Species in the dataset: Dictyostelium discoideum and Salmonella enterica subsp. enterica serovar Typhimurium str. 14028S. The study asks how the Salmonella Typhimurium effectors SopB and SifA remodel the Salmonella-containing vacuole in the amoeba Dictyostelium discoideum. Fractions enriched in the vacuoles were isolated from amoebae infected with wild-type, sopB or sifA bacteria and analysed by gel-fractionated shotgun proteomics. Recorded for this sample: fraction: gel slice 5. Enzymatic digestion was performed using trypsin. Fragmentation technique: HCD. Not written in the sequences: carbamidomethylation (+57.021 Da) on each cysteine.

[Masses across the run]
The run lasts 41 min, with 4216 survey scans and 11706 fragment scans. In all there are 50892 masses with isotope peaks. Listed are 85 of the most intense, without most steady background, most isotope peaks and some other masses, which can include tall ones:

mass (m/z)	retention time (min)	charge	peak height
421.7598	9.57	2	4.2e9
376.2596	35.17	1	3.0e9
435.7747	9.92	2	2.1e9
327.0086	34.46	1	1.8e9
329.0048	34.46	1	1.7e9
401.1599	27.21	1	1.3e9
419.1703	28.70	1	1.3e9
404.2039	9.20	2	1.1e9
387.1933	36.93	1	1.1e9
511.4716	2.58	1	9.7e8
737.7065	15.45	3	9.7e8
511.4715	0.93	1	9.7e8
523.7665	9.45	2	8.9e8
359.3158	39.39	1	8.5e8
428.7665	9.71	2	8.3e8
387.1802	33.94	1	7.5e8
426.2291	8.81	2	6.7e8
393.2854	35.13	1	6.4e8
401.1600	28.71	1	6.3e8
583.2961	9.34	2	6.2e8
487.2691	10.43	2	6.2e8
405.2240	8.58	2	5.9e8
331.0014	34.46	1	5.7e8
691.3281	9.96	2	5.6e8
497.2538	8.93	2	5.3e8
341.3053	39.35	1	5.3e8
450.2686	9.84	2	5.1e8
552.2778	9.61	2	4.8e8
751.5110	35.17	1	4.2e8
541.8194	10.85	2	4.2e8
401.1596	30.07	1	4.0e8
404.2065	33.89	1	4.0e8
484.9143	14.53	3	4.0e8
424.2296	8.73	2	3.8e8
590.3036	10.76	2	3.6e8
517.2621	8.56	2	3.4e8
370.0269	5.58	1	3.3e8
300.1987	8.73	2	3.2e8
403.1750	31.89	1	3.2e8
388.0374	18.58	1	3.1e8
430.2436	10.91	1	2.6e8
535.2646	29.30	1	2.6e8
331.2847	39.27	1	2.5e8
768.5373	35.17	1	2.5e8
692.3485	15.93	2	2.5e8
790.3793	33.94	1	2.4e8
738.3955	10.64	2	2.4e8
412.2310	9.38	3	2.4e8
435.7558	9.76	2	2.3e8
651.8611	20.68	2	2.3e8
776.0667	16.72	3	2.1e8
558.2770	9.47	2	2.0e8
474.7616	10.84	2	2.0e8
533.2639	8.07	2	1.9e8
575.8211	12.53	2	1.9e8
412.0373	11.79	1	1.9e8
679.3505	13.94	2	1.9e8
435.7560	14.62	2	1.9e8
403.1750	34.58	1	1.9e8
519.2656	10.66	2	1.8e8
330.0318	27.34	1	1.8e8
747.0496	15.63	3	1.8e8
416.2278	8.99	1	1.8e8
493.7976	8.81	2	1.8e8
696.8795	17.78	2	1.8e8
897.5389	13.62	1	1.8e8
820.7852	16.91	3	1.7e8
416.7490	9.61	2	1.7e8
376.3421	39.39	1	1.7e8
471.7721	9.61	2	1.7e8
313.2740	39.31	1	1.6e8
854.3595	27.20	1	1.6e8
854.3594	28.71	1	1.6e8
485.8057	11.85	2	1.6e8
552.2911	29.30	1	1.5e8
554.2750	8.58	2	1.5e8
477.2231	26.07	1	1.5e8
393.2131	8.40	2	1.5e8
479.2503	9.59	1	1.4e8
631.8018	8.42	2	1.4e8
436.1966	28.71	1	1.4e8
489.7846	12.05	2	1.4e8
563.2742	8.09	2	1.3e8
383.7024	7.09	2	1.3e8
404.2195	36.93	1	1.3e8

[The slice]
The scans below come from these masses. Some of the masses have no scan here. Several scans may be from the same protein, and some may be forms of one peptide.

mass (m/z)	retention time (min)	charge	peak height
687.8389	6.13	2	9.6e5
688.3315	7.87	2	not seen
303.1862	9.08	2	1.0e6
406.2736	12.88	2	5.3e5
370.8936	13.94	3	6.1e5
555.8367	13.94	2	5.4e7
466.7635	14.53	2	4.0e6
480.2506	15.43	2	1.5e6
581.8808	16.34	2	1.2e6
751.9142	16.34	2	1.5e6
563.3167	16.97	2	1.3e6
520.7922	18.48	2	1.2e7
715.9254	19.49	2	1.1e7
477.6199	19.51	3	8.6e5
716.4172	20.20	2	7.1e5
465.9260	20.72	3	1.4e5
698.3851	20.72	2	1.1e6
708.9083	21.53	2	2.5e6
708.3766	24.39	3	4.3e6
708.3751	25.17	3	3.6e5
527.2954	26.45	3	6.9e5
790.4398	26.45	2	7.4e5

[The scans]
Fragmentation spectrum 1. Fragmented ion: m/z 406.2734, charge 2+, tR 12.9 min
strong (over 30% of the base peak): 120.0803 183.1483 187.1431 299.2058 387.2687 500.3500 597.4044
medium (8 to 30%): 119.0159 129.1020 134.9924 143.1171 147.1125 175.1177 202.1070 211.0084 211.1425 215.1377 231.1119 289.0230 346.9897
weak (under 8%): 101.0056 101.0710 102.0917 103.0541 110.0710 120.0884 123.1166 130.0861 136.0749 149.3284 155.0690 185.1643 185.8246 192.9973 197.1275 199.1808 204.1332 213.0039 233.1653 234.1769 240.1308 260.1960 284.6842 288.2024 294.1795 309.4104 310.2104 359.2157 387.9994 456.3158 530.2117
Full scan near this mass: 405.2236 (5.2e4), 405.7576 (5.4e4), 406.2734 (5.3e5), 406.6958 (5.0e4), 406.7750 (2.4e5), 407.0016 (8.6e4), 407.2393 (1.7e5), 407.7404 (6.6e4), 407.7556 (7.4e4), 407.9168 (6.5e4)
Suggested sequence: TLPIVLR
How sure: 95%
Protein: Serine/threonine-protein kinase sepA (sepA, Q8T2I8)
Assignments: a(2) = 187.1431; y(5) = 597.4044; y(5)^2 = 299.2058; internal-LP-28 = 183.1483; y(3) = 387.2687; y(4) = 500.3500; y(1) = 175.1177; b(2) = 215.1377; internal-LP = 211.1425; internal-PIV = 310.2104; y(2) = 288.2024; b(3)-18 = 294.1795; b(2)-18 = 197.1275

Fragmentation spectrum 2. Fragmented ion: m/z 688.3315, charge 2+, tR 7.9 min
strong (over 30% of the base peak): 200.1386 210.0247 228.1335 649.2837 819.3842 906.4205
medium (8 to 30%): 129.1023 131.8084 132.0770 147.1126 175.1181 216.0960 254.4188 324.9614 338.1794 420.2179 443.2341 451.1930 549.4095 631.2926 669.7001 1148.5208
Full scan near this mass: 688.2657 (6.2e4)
Suggested sequence: NLNQSGLNN(deam)SSAR
How sure: 80%
Alternatives: NLNQSGLN(deam)NSSAR [20%]
Protein: Probable serine/threonine-protein kinase DDB_G0292354 (DDB_G0292354, Q54DF7)
Assignments (best match): a(2) = 200.1386; y(9) = 906.4205; y(6) = 649.2837; y(8) = 819.3842; b(2) = 228.1335; y(4) = 420.2179; y(11) = 1148.5208; y(1) = 175.1181; internal-QS = 216.0960

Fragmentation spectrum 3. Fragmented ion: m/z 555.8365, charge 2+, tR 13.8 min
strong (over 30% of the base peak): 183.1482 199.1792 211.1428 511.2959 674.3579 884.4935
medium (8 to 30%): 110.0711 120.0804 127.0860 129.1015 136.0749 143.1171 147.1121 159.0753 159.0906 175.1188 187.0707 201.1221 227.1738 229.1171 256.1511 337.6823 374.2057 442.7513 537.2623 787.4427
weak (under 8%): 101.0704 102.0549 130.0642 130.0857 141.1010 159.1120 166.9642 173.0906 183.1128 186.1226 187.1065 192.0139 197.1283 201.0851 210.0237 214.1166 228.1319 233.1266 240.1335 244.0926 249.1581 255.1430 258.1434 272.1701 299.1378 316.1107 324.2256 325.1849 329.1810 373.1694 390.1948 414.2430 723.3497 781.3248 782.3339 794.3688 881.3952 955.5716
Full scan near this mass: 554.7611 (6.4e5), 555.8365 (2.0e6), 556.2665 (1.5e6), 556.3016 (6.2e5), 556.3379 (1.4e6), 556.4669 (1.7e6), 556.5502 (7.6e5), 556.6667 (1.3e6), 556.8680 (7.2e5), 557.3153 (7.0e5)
Suggested sequence: ILPLYPAAPR
How sure: 98%
Protein: cAMP-regulated D2 protein (D2, P18142)
Assignments: y(5) = 511.2959; internal-LP = 211.1428; y(6) = 674.3579; y(8) = 884.4935; internal-LP-28 = 183.1482; a(2) = 199.1792; Y immonium = 136.0749; y(7) = 787.4427; internal-PLY = 374.2057; y(8)^2 = 442.7513; b(2) = 227.1738; y(5)^2 = 256.1511; y(1) = 175.1188; y(6)^2 = 337.6823; y(2) = 272.1701; y(4) = 414.2430; y(2)-17 = 255.1430; b(3) = 324.2256; internal-PAA = 240.1335

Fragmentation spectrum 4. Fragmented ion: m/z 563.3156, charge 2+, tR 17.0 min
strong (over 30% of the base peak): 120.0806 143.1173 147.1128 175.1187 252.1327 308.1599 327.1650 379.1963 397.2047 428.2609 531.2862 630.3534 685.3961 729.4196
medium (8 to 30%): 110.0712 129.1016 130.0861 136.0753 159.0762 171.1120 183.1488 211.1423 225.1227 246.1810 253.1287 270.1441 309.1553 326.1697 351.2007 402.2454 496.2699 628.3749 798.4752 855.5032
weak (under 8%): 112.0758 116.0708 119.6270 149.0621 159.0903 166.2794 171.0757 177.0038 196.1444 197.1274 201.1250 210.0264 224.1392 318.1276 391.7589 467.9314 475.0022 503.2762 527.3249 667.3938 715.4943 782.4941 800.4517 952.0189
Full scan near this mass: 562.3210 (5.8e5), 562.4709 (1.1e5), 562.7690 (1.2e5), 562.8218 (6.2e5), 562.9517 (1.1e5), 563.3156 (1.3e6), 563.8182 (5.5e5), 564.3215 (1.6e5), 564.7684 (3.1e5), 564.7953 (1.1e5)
Suggested sequence: (pyro)-QLTAVVEQVR
How sure: 99%
Protein: RING finger protein 17 (snd1, Q54WH0)
Assignments: y(5) = 630.3534; y(4) = 531.2862; y(6) = 729.4196; y(1) = 175.1187; b(4)-18 = 379.1963; b(4) = 397.2047; b(3)-18 = 308.1599; b(3) = 326.1697; y(3) = 402.2454; b(2) = 225.1227; b(5) = 496.2699; y(7) = 800.4517; a(2) = 197.1274

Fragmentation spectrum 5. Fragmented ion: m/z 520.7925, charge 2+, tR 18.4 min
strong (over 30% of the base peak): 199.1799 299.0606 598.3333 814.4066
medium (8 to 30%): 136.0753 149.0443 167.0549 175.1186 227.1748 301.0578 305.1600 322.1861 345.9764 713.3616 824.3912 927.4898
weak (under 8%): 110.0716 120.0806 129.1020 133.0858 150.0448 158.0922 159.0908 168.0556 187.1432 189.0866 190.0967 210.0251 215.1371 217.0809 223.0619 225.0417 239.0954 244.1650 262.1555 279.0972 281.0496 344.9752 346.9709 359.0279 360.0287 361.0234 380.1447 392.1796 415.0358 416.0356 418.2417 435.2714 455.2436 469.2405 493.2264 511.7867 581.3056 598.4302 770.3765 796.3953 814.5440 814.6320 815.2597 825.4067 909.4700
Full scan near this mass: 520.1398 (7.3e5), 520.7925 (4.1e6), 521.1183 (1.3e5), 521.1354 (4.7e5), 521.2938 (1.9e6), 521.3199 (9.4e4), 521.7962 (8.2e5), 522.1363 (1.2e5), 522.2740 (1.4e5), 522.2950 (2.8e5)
Suggested sequence: LITDYLFR
How sure: 75%
Alternatives: LLTDYLFR [25%]
Protein: cAMP-regulated D2 protein (D2, P18142) (or a close relative)
Assignments (best match): y(6) = 814.4066; a(2) = 199.1799; y(4) = 598.3333; y(5) = 713.3616; b(2) = 227.1748; y(7) = 927.4898; y(1) = 175.1186; Y immonium = 136.0753; y(2) = 322.1861; y(2)-17 = 305.1600; internal-TDY = 380.1447; F immonium = 120.0806; y(3) = 435.2714; y(7)-18^2 = 455.2436; internal-TD = 217.0809; y(3)-17 = 418.2417; precursor-18^2 = 511.7867; internal-DY = 279.0972; internal-ITDY = 493.2264; y(1)-17 = 158.0922; internal-IT-28 = 187.1432; internal-TD-28 = 189.0866; internal-DYL = 392.1796; y(6)-18 = 796.3953; y(4)-17 = 581.3056; internal-IT = 215.1371

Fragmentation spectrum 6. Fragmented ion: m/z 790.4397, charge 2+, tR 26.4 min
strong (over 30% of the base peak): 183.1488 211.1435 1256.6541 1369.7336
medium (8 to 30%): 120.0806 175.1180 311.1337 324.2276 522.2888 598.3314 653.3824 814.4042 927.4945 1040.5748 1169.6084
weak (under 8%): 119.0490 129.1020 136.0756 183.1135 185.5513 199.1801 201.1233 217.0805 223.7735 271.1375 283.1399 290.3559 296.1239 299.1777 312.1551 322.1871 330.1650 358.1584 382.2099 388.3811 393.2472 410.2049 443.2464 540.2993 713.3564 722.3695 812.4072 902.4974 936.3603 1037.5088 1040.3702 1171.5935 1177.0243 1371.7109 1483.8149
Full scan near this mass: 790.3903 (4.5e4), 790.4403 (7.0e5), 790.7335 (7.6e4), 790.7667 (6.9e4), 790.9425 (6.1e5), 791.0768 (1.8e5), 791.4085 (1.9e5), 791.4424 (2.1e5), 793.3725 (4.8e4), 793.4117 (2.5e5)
Suggested sequence: PILSELITDYLFR
How sure: 99%
Protein: cAMP-regulated D2 protein (D2, P18142)
Assignments: a(2) = 183.1488; b(2) = 211.1435; y(11) = 1369.7336; y(10) = 1256.6541; y(4) = 598.3314; y(8) = 1040.5748; y(7) = 927.4945; y(6) = 814.4042; b(3) = 324.2276; y(1) = 175.1180; y(9) = 1169.6084; F immonium = 120.0806; b(5)-18 = 522.2888; b(6) = 653.3824; b(5) = 540.2993; internal-LSE = 330.1650; Y immonium = 136.0756; b(4)-18 = 393.2472; internal-ILSE = 443.2464; y(5) = 713.3564; internal-LS = 201.1233; internal-SE = 217.0805; y(2) = 322.1871; internal-LSE-18 = 312.1551; internal-LS-18 = 183.1135

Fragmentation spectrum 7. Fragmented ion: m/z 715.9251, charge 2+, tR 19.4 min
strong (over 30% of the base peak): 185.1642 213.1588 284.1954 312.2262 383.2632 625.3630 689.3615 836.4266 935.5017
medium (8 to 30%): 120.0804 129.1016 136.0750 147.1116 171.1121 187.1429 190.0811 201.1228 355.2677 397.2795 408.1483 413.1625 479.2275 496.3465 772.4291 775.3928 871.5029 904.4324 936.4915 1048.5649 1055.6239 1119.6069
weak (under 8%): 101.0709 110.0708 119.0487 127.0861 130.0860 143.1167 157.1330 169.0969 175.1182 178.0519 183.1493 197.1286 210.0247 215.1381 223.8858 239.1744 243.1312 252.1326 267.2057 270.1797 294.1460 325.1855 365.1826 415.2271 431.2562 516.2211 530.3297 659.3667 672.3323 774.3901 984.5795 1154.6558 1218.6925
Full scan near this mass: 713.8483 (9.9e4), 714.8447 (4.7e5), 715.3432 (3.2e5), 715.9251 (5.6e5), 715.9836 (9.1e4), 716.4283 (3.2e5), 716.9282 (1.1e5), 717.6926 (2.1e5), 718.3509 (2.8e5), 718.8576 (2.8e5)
Suggested sequence: VLVAIVFPLNAM(ox)K
How sure: 99%
Protein: cAMP-regulated D2 protein (D2, P18142)
Assignments: b(2) = 213.1588; b(4) = 383.2632; y(6) = 689.3615; a(2) = 185.1642; internal-LVA = 284.1954; y(7) = 836.4266; b(3) = 312.2262; y(6)-64 = 625.3630; y(8) = 935.5017; y(7)-64 = 772.4291; y(8)-64 = 871.5029; F immonium = 120.0804; b(5) = 496.3465; y(1) = 147.1116; internal-VA = 171.1121; internal-LVAI = 397.2795; y(1)-18 = 129.1016; y(10) = 1119.6069; a(4) = 355.2677; y(10)-64 = 1055.6239; y(4) = 479.2275; y(2) = 294.1460; y(9)-64 = 984.5795; internal-VA-28 = 143.1167; internal-PLN = 325.1855; y(3) = 365.1826; y(1)-17 = 130.0860; y(6)-17 = 672.3323; y(4)-64 = 415.2271; y(11) = 1218.6925

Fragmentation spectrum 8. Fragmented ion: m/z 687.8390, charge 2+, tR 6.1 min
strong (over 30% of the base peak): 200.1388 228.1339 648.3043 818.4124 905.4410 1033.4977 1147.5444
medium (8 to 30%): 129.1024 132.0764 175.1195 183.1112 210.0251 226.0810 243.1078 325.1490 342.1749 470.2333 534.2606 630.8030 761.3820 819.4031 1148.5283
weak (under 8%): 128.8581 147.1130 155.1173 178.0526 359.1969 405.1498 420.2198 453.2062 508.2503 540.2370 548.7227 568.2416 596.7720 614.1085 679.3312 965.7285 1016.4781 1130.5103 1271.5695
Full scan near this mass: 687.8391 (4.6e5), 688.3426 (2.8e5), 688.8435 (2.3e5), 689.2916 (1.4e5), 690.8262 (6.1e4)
Suggested sequence: NLNQSGLNNSSAR
How sure: 99%
Protein: Probable serine/threonine-protein kinase DDB_G0292354 (DDB_G0292354, Q54DF7)
Assignments: a(2) = 200.1388; y(9) = 905.4410; y(8) = 818.4124; b(2) = 228.1339; y(10) = 1033.4977; y(11) = 1147.5444; y(6) = 648.3043; internal-NQ = 243.1078; b(3) = 342.1749; y(5) = 534.2606; y(1) = 175.1195; b(3)-17 = 325.1490; y(7) = 761.3820; b(4) = 470.2333; y(11)-17 = 1130.5103; y(4) = 420.2198; y(10)-17 = 1016.4781; b(4)-17 = 453.2062; b(5)-17 = 540.2370; y(10)-18^2 = 508.2503; precursor-17^2 = 679.3312

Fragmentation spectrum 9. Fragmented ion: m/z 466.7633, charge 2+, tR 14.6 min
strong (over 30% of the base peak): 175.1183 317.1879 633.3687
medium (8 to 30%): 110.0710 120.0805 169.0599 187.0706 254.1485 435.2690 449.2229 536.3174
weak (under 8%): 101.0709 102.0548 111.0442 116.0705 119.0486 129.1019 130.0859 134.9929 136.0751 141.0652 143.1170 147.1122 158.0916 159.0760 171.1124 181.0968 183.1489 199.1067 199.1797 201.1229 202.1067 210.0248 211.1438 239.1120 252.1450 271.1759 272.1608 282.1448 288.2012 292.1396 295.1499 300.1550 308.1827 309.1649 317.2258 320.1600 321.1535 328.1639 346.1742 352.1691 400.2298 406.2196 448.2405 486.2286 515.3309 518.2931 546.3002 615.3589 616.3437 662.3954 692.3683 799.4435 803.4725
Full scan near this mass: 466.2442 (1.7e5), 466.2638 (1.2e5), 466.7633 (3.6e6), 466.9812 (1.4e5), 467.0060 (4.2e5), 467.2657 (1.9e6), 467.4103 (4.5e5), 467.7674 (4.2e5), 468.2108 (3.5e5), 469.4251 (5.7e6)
Suggested sequence: EGIPTFLR
How sure: 99%
Protein: Filamin/ABP280 repeat-containing protein (DDB_G0289585, Q54HA8)
Assignments: y(5) = 633.3687; y(5)^2 = 317.1879; y(1) = 175.1183; y(4) = 536.3174; b(2) = 187.0706; y(3) = 435.2690; F immonium = 120.0805; b(2)-18 = 169.0599; internal-GI = 171.1124; internal-PT = 199.1067; y(5)-17 = 616.3437; y(5)-18 = 615.3589; y(1)-17 = 158.0916; y(2) = 288.2012; internal-GI-28 = 143.1170; internal-PTF-18 = 328.1639; internal-PT-18 = 181.0968; internal-IP = 211.1438; a(1) = 102.0548; internal-PTF = 346.1742; internal-IP-28 = 183.1489; y(2)-17 = 271.1759; a(3) = 272.1608; b(3) = 300.1550; a(2) = 159.0760; b(3)-18 = 282.1448; y(5)-18^2 = 308.1827; y(7) = 803.4725

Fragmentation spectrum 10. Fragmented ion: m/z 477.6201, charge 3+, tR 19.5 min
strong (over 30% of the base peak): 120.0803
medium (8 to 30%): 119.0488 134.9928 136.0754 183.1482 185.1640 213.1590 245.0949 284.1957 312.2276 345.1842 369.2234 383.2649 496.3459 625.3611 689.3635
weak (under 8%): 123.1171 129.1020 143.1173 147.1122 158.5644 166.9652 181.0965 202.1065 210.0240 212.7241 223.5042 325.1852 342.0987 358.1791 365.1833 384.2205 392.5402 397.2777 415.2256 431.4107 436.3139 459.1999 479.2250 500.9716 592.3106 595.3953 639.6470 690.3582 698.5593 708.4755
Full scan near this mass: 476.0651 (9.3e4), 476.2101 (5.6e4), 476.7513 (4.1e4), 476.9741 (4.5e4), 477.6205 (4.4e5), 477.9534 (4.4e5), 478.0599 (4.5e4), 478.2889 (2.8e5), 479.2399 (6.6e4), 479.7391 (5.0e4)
The same neutral mass as scan 7, at another charge and at about the same time. The peaks in common include that scan's b(2), b(3), b(4), b(5), y(1), y(3), y(4) and y(6).
Suggested sequence: VLVAIVFPLNAM(ox)K
How sure: 99%
Protein: cAMP-regulated D2 protein (D2, P18142)
Assignments: F immonium = 120.0803; b(4) = 383.2649; y(6) = 689.3635; a(2) = 185.1640; internal-LVA = 284.1957; y(6)^2 = 345.1842; y(6)-64 = 625.3611; b(2) = 213.1590; b(5) = 496.3459; b(3) = 312.2276; y(4) = 479.2250; internal-LVAI = 397.2777; y(1)-18 = 129.1020; y(5) = 592.3106; y(4)-64 = 415.2256; y(1) = 147.1122; y(3) = 365.1833; internal-PLN = 325.1852

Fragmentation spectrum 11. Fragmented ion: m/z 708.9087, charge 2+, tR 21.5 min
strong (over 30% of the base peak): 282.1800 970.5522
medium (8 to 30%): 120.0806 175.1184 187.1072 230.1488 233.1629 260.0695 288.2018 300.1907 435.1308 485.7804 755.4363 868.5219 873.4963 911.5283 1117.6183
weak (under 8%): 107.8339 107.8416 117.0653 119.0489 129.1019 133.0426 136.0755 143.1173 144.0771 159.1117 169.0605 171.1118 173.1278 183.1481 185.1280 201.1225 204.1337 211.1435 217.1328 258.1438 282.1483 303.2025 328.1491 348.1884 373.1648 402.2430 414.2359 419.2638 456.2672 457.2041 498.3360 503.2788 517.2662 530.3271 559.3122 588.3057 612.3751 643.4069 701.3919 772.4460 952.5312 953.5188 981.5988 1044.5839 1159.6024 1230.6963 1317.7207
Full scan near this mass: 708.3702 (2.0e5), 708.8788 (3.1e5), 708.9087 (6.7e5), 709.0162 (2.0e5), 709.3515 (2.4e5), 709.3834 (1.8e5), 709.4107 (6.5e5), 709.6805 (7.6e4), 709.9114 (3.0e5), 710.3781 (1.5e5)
Suggested sequence: VSIFPTEILELR
How sure: 99%
Protein: Filamin/ABP280 repeat-containing protein (DDB_G0289585, Q54HA8)
Assignments: y(8) = 970.5522; b(3)-18 = 282.1800; y(9) = 1117.6183; y(8)^2 = 485.7804; F immonium = 120.0806; y(7) = 873.4963; y(2) = 288.2018; b(2) = 187.1072; y(1) = 175.1184; b(3) = 300.1907; y(6)-17 = 755.4363; internal-SI = 201.1225; y(5) = 643.4069; y(6) = 772.4460; y(9)^2 = 559.3122; internal-PTE = 328.1491; a(2) = 159.1117; y(4) = 530.3271; y(8)-17 = 953.5188; internal-SI-28 = 173.1278; y(8)-18 = 952.5312; internal-SIF = 348.1884; y(10) = 1230.6963; y(11) = 1317.7207

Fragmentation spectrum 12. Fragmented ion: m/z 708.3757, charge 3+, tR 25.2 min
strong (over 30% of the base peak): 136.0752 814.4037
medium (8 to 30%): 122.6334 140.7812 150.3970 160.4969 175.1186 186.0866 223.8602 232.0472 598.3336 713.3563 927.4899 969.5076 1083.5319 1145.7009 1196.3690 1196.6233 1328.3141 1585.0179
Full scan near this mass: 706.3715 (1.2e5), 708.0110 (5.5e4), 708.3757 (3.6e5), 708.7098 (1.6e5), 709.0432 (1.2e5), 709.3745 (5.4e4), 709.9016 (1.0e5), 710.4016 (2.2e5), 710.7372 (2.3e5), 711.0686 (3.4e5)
Against scan 6, the neutral mass is about 543.24 Da heavier. Recurring here: scan 6's y(1), y(4), y(5), y(6) and y(7). Shifted by that mass: scan 6's b(5) to 1083.5319 (b(10) here), b(6) to 1196.6233 (b(11) here).
Suggested sequence: GQDSRPILSELITDYLFR
How sure: 90%
Protein: cAMP-regulated D2 protein (D2, P18142)
Assignments: y(6) = 814.4037; Y immonium = 136.0752; y(7) = 927.4899; y(16)^2 = 969.5076; b(10) = 1083.5319; y(4) = 598.3336; b(11) = 1196.6233; y(5) = 713.3563; y(1) = 175.1186; b(2) = 186.0866

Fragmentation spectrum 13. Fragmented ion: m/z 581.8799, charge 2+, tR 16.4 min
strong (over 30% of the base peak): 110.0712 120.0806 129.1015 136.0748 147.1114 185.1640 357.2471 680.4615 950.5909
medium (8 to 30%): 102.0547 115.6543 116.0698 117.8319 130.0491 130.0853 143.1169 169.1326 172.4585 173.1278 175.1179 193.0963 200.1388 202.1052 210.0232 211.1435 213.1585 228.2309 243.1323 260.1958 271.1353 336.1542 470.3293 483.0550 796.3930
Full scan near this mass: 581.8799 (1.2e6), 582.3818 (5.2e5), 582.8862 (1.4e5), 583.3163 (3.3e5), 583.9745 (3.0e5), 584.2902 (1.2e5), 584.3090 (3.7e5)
Suggested sequence: LVGNVPILPLK
How sure: 90%
Protein: Actin-related protein 2/3 complex subunit 3 (arcC, O96624)
Assignments: a(2) = 185.1640; y(3) = 357.2471; y(6) = 680.4615; y(1)-18 = 129.1015; y(9) = 950.5909; y(1) = 147.1114; internal-PI = 211.1435; b(2) = 213.1585; internal-VGN = 271.1353; y(4) = 470.3293; y(1)-17 = 130.0853; y(2) = 260.1958

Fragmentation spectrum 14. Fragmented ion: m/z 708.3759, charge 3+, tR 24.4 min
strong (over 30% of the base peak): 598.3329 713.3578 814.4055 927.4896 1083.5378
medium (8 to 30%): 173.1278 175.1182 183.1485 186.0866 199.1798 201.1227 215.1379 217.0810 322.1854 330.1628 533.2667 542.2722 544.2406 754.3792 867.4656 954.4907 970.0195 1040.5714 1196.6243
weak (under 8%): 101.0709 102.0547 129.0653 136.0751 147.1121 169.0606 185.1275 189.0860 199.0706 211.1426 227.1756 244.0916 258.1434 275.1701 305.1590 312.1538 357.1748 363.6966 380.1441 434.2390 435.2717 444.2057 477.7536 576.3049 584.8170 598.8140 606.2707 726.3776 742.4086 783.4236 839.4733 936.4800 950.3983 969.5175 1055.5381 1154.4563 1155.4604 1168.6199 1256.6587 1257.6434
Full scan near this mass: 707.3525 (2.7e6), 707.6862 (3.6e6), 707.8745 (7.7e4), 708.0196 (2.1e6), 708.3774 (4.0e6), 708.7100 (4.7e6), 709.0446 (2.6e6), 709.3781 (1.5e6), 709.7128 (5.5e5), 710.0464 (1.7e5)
The same precursor as scan 12. Shared peaks include scan 12's b(10), b(11), y(1), y(4), y(5), y(6), y(7) and y(16)^2.
Suggested sequence: GQDSRPILSELITDYLFR
How sure: 99%
Protein: cAMP-regulated D2 protein (D2, P18142)
Assignments: y(6) = 814.4055; b(10) = 1083.5378; y(7) = 927.4896; y(4) = 598.3329; y(5) = 713.3578; b(11) = 1196.6243; y(1) = 175.1182; internal-LS-28 = 173.1278; y(2) = 322.1854; b(8) = 867.4656; b(10)^2 = 542.2722; internal-SE = 217.0810; y(8) = 1040.5714; y(16)^2 M+1 = 970.0195; b(2) = 186.0866; b(7) = 754.3792; internal-LS = 201.1227; b(9) = 954.4907; internal-IL-28 = 199.1798; internal-LSE = 330.1628; internal-PI-28 = 183.1485; b(5) = 544.2406; b(10)-18^2 = 533.2667; internal-IT = 215.1379; b(2)-17 = 169.0606; a(10) = 1055.5381; y(3) = 435.2717; b(8)^2 = 434.2390; y(16)^2 = 969.5175; internal-QD = 244.0916; a(11) = 1168.6199; internal-PI = 211.1426; y(2)-17 = 305.1590; E immonium = 102.0547; Y immonium = 136.0751; y(10) = 1256.6587; Q immonium = 101.0709; b(11)^2 = 598.8140; a(8) = 839.4733; internal-IL = 227.1756; b(9)^2 = 477.7536; y(9)-18^2 = 576.3049; b(9)-18 = 936.4800; internal-LSE-18 = 312.1538; internal-SE-18 = 199.0706; internal-SE-28 = 189.0860; internal-TDY = 380.1441

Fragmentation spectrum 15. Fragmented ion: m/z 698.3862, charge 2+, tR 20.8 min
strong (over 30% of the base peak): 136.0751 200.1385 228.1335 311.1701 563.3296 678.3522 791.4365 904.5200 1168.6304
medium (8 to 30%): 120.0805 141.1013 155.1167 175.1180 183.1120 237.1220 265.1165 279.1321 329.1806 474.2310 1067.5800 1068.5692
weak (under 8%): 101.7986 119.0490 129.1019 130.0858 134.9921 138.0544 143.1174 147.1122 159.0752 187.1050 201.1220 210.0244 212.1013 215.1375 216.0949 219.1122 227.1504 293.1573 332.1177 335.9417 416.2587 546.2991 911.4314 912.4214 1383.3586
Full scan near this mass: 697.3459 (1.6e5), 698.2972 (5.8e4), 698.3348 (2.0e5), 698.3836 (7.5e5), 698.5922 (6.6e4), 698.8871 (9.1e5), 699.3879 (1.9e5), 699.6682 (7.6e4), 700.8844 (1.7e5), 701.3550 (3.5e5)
Suggested sequence: NITYLIDFGLAR
How sure: 99%
Protein: Probable serine/threonine-protein kinase DDB_G0292354 (DDB_G0292354, Q54DF7)
Assignments: a(2) = 200.1385; y(10) = 1168.6304; y(5) = 563.3296; b(2) = 228.1335; y(7) = 791.4365; y(6) = 678.3522; y(8) = 904.5200; b(3)-18 = 311.1701; Y immonium = 136.0751; y(9) = 1067.5800; F immonium = 120.0805; b(3) = 329.1806; internal-TY-28 = 237.1220; y(1) = 175.1180; internal-TY = 265.1165; b(4)-18 = 474.2310; y(4) = 416.2587; y(5)-17 = 546.2991; internal-IT = 215.1375

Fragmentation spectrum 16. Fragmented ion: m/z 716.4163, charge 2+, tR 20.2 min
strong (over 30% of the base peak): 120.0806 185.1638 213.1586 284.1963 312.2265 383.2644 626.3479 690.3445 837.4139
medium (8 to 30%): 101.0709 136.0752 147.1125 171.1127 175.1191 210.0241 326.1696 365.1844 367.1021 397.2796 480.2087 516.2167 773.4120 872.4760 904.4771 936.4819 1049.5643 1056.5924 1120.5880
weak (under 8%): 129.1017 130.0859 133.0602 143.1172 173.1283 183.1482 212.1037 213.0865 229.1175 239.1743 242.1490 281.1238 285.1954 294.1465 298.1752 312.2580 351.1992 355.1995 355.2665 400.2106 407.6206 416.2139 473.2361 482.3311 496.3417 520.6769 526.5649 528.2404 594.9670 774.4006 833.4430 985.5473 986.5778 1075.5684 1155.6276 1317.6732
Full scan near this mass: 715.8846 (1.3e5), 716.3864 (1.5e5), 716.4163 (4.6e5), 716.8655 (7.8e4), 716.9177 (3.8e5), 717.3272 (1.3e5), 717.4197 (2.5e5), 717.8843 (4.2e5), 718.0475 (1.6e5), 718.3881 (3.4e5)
Against scan 10, the neutral mass is about 0.98 Da heavier. Shared peaks include scan 10's b(2), b(3), b(4), b(5), y(1) and y(3). Shifted by that mass: that scan's y(4) to 480.2087, y(6) to 690.3445.
Suggested sequence: VLVAIVFPLN(deam)AM(ox)K
How sure: 99%
Protein: cAMP-regulated D2 protein (D2, P18142)
Assignments: b(2) = 213.1586; y(6) = 690.3445; b(4) = 383.2644; a(2) = 185.1638; internal-LVA = 284.1963; y(7) = 837.4139; y(6)-64 = 626.3479; b(3) = 312.2265; F immonium = 120.0806; y(8) = 936.4819; y(7)-64 = 773.4120; internal-VA = 171.1127; internal-LVAI = 397.2796; y(1) = 147.1125; y(3) = 365.1844; y(9) = 1049.5643; internal-PLN(deam) = 326.1696; y(4) = 480.2087; b(5) = 496.3417; internal-VA-28 = 143.1172; y(2) = 294.1465; a(4) = 355.2665; y(1)-18 = 129.1017; internal-FPLN(deam) = 473.2361; y(1)-17 = 130.0859; y(4)-64 = 416.2139; internal-LN(deam) = 229.1175

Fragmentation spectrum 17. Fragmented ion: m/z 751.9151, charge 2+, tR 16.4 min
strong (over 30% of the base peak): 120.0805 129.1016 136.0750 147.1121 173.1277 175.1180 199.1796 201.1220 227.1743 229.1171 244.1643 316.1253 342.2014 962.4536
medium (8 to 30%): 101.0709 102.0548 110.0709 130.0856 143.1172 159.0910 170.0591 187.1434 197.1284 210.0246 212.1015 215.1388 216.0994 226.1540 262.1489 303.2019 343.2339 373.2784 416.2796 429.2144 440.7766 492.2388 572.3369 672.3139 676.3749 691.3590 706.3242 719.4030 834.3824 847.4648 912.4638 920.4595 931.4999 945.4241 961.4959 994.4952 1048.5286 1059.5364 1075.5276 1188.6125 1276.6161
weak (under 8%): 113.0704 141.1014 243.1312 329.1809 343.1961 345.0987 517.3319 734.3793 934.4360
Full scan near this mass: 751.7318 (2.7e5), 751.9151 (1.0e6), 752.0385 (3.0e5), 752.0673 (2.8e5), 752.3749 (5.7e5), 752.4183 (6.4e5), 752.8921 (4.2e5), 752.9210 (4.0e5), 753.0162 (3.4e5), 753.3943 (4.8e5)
Suggested sequence: ILDLSNGAFTQVPK
How sure: 99%
Protein: Filamin/ABP280 repeat-containing protein (DDB_G0289585, Q54HA8)
Assignments: a(2) = 199.1796; y(2) = 244.1643; b(3) = 342.2014; F immonium = 120.0805; y(1) = 147.1121; b(2) = 227.1743; y(1)-18 = 129.1016; y(10) = 1048.5286; y(1)-17 = 130.0856; y(9) = 961.4959; Q immonium = 101.0709; y(6) = 719.4030; y(8) = 847.4648; y(2)-18 = 226.1540; y(5) = 572.3369; y(3) = 343.2339; internal-TQV = 329.1809

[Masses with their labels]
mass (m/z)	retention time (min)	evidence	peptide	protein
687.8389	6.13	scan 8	NLNQSGLNNSSAR	DDB_G0292354
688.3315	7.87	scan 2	NLNQSGLNN(deam)SSAR (site uncertain)	DDB_G0292354
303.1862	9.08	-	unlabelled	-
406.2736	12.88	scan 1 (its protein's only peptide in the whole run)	TLPIVLR	sepA (rests on one peptide)
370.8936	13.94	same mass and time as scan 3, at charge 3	ILPLYPAAPR	D2
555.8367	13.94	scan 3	ILPLYPAAPR	D2
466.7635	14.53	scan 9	EGIPTFLR	Filamin/ABP280 repeat-containing protein (Q54HA8)
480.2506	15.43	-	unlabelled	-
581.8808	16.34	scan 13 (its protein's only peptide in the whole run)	LVGNVPILPLK	arcC (rests on one peptide)
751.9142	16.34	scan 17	ILDLSNGAFTQVPK	Filamin/ABP280 repeat-containing protein (Q54HA8)
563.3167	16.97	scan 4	(pyro)-QLTAVVEQVR	snd1
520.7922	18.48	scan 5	LITDYLFR (I or L uncertain)	D2 (or a close relative)
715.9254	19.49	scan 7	VLVAIVFPLNAM(ox)K	D2
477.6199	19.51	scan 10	VLVAIVFPLNAM(ox)K	D2
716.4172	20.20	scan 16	VLVAIVFPLN(deam)AM(ox)K	D2
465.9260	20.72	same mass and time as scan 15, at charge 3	NITYLIDFGLAR	DDB_G0292354
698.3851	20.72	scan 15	NITYLIDFGLAR	DDB_G0292354
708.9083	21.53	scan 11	VSIFPTEILELR	Filamin/ABP280 repeat-containing protein (Q54HA8)
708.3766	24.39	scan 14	GQDSRPILSELITDYLFR	D2
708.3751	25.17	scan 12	GQDSRPILSELITDYLFR	D2
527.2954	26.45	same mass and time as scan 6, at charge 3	PILSELITDYLFR	D2
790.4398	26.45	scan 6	PILSELITDYLFR	D2

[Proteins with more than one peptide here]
- Scans 2, 8 and 15: 2 peptides of Probable serine/threonine-protein kinase DDB_G0292354 (DDB_G0292354, Q54DF7). These scans cover residues 152-163 and 322-334 of its 495 residues.
- Scans 3, 5, 6, 7, 10, 12, 14 and 16: 5 peptides of cAMP-regulated D2 protein (D2, P18142). These scans cover residues 358-398 of its 535 residues. 1 of the peptides could also come from a close relative.
- Scans 9, 11 and 17: 3 peptides of Filamin/ABP280 repeat-containing protein (DDB_G0289585, Q54HA8). These scans cover residues 144-155, 280-293 and 344-351 of its 498 residues.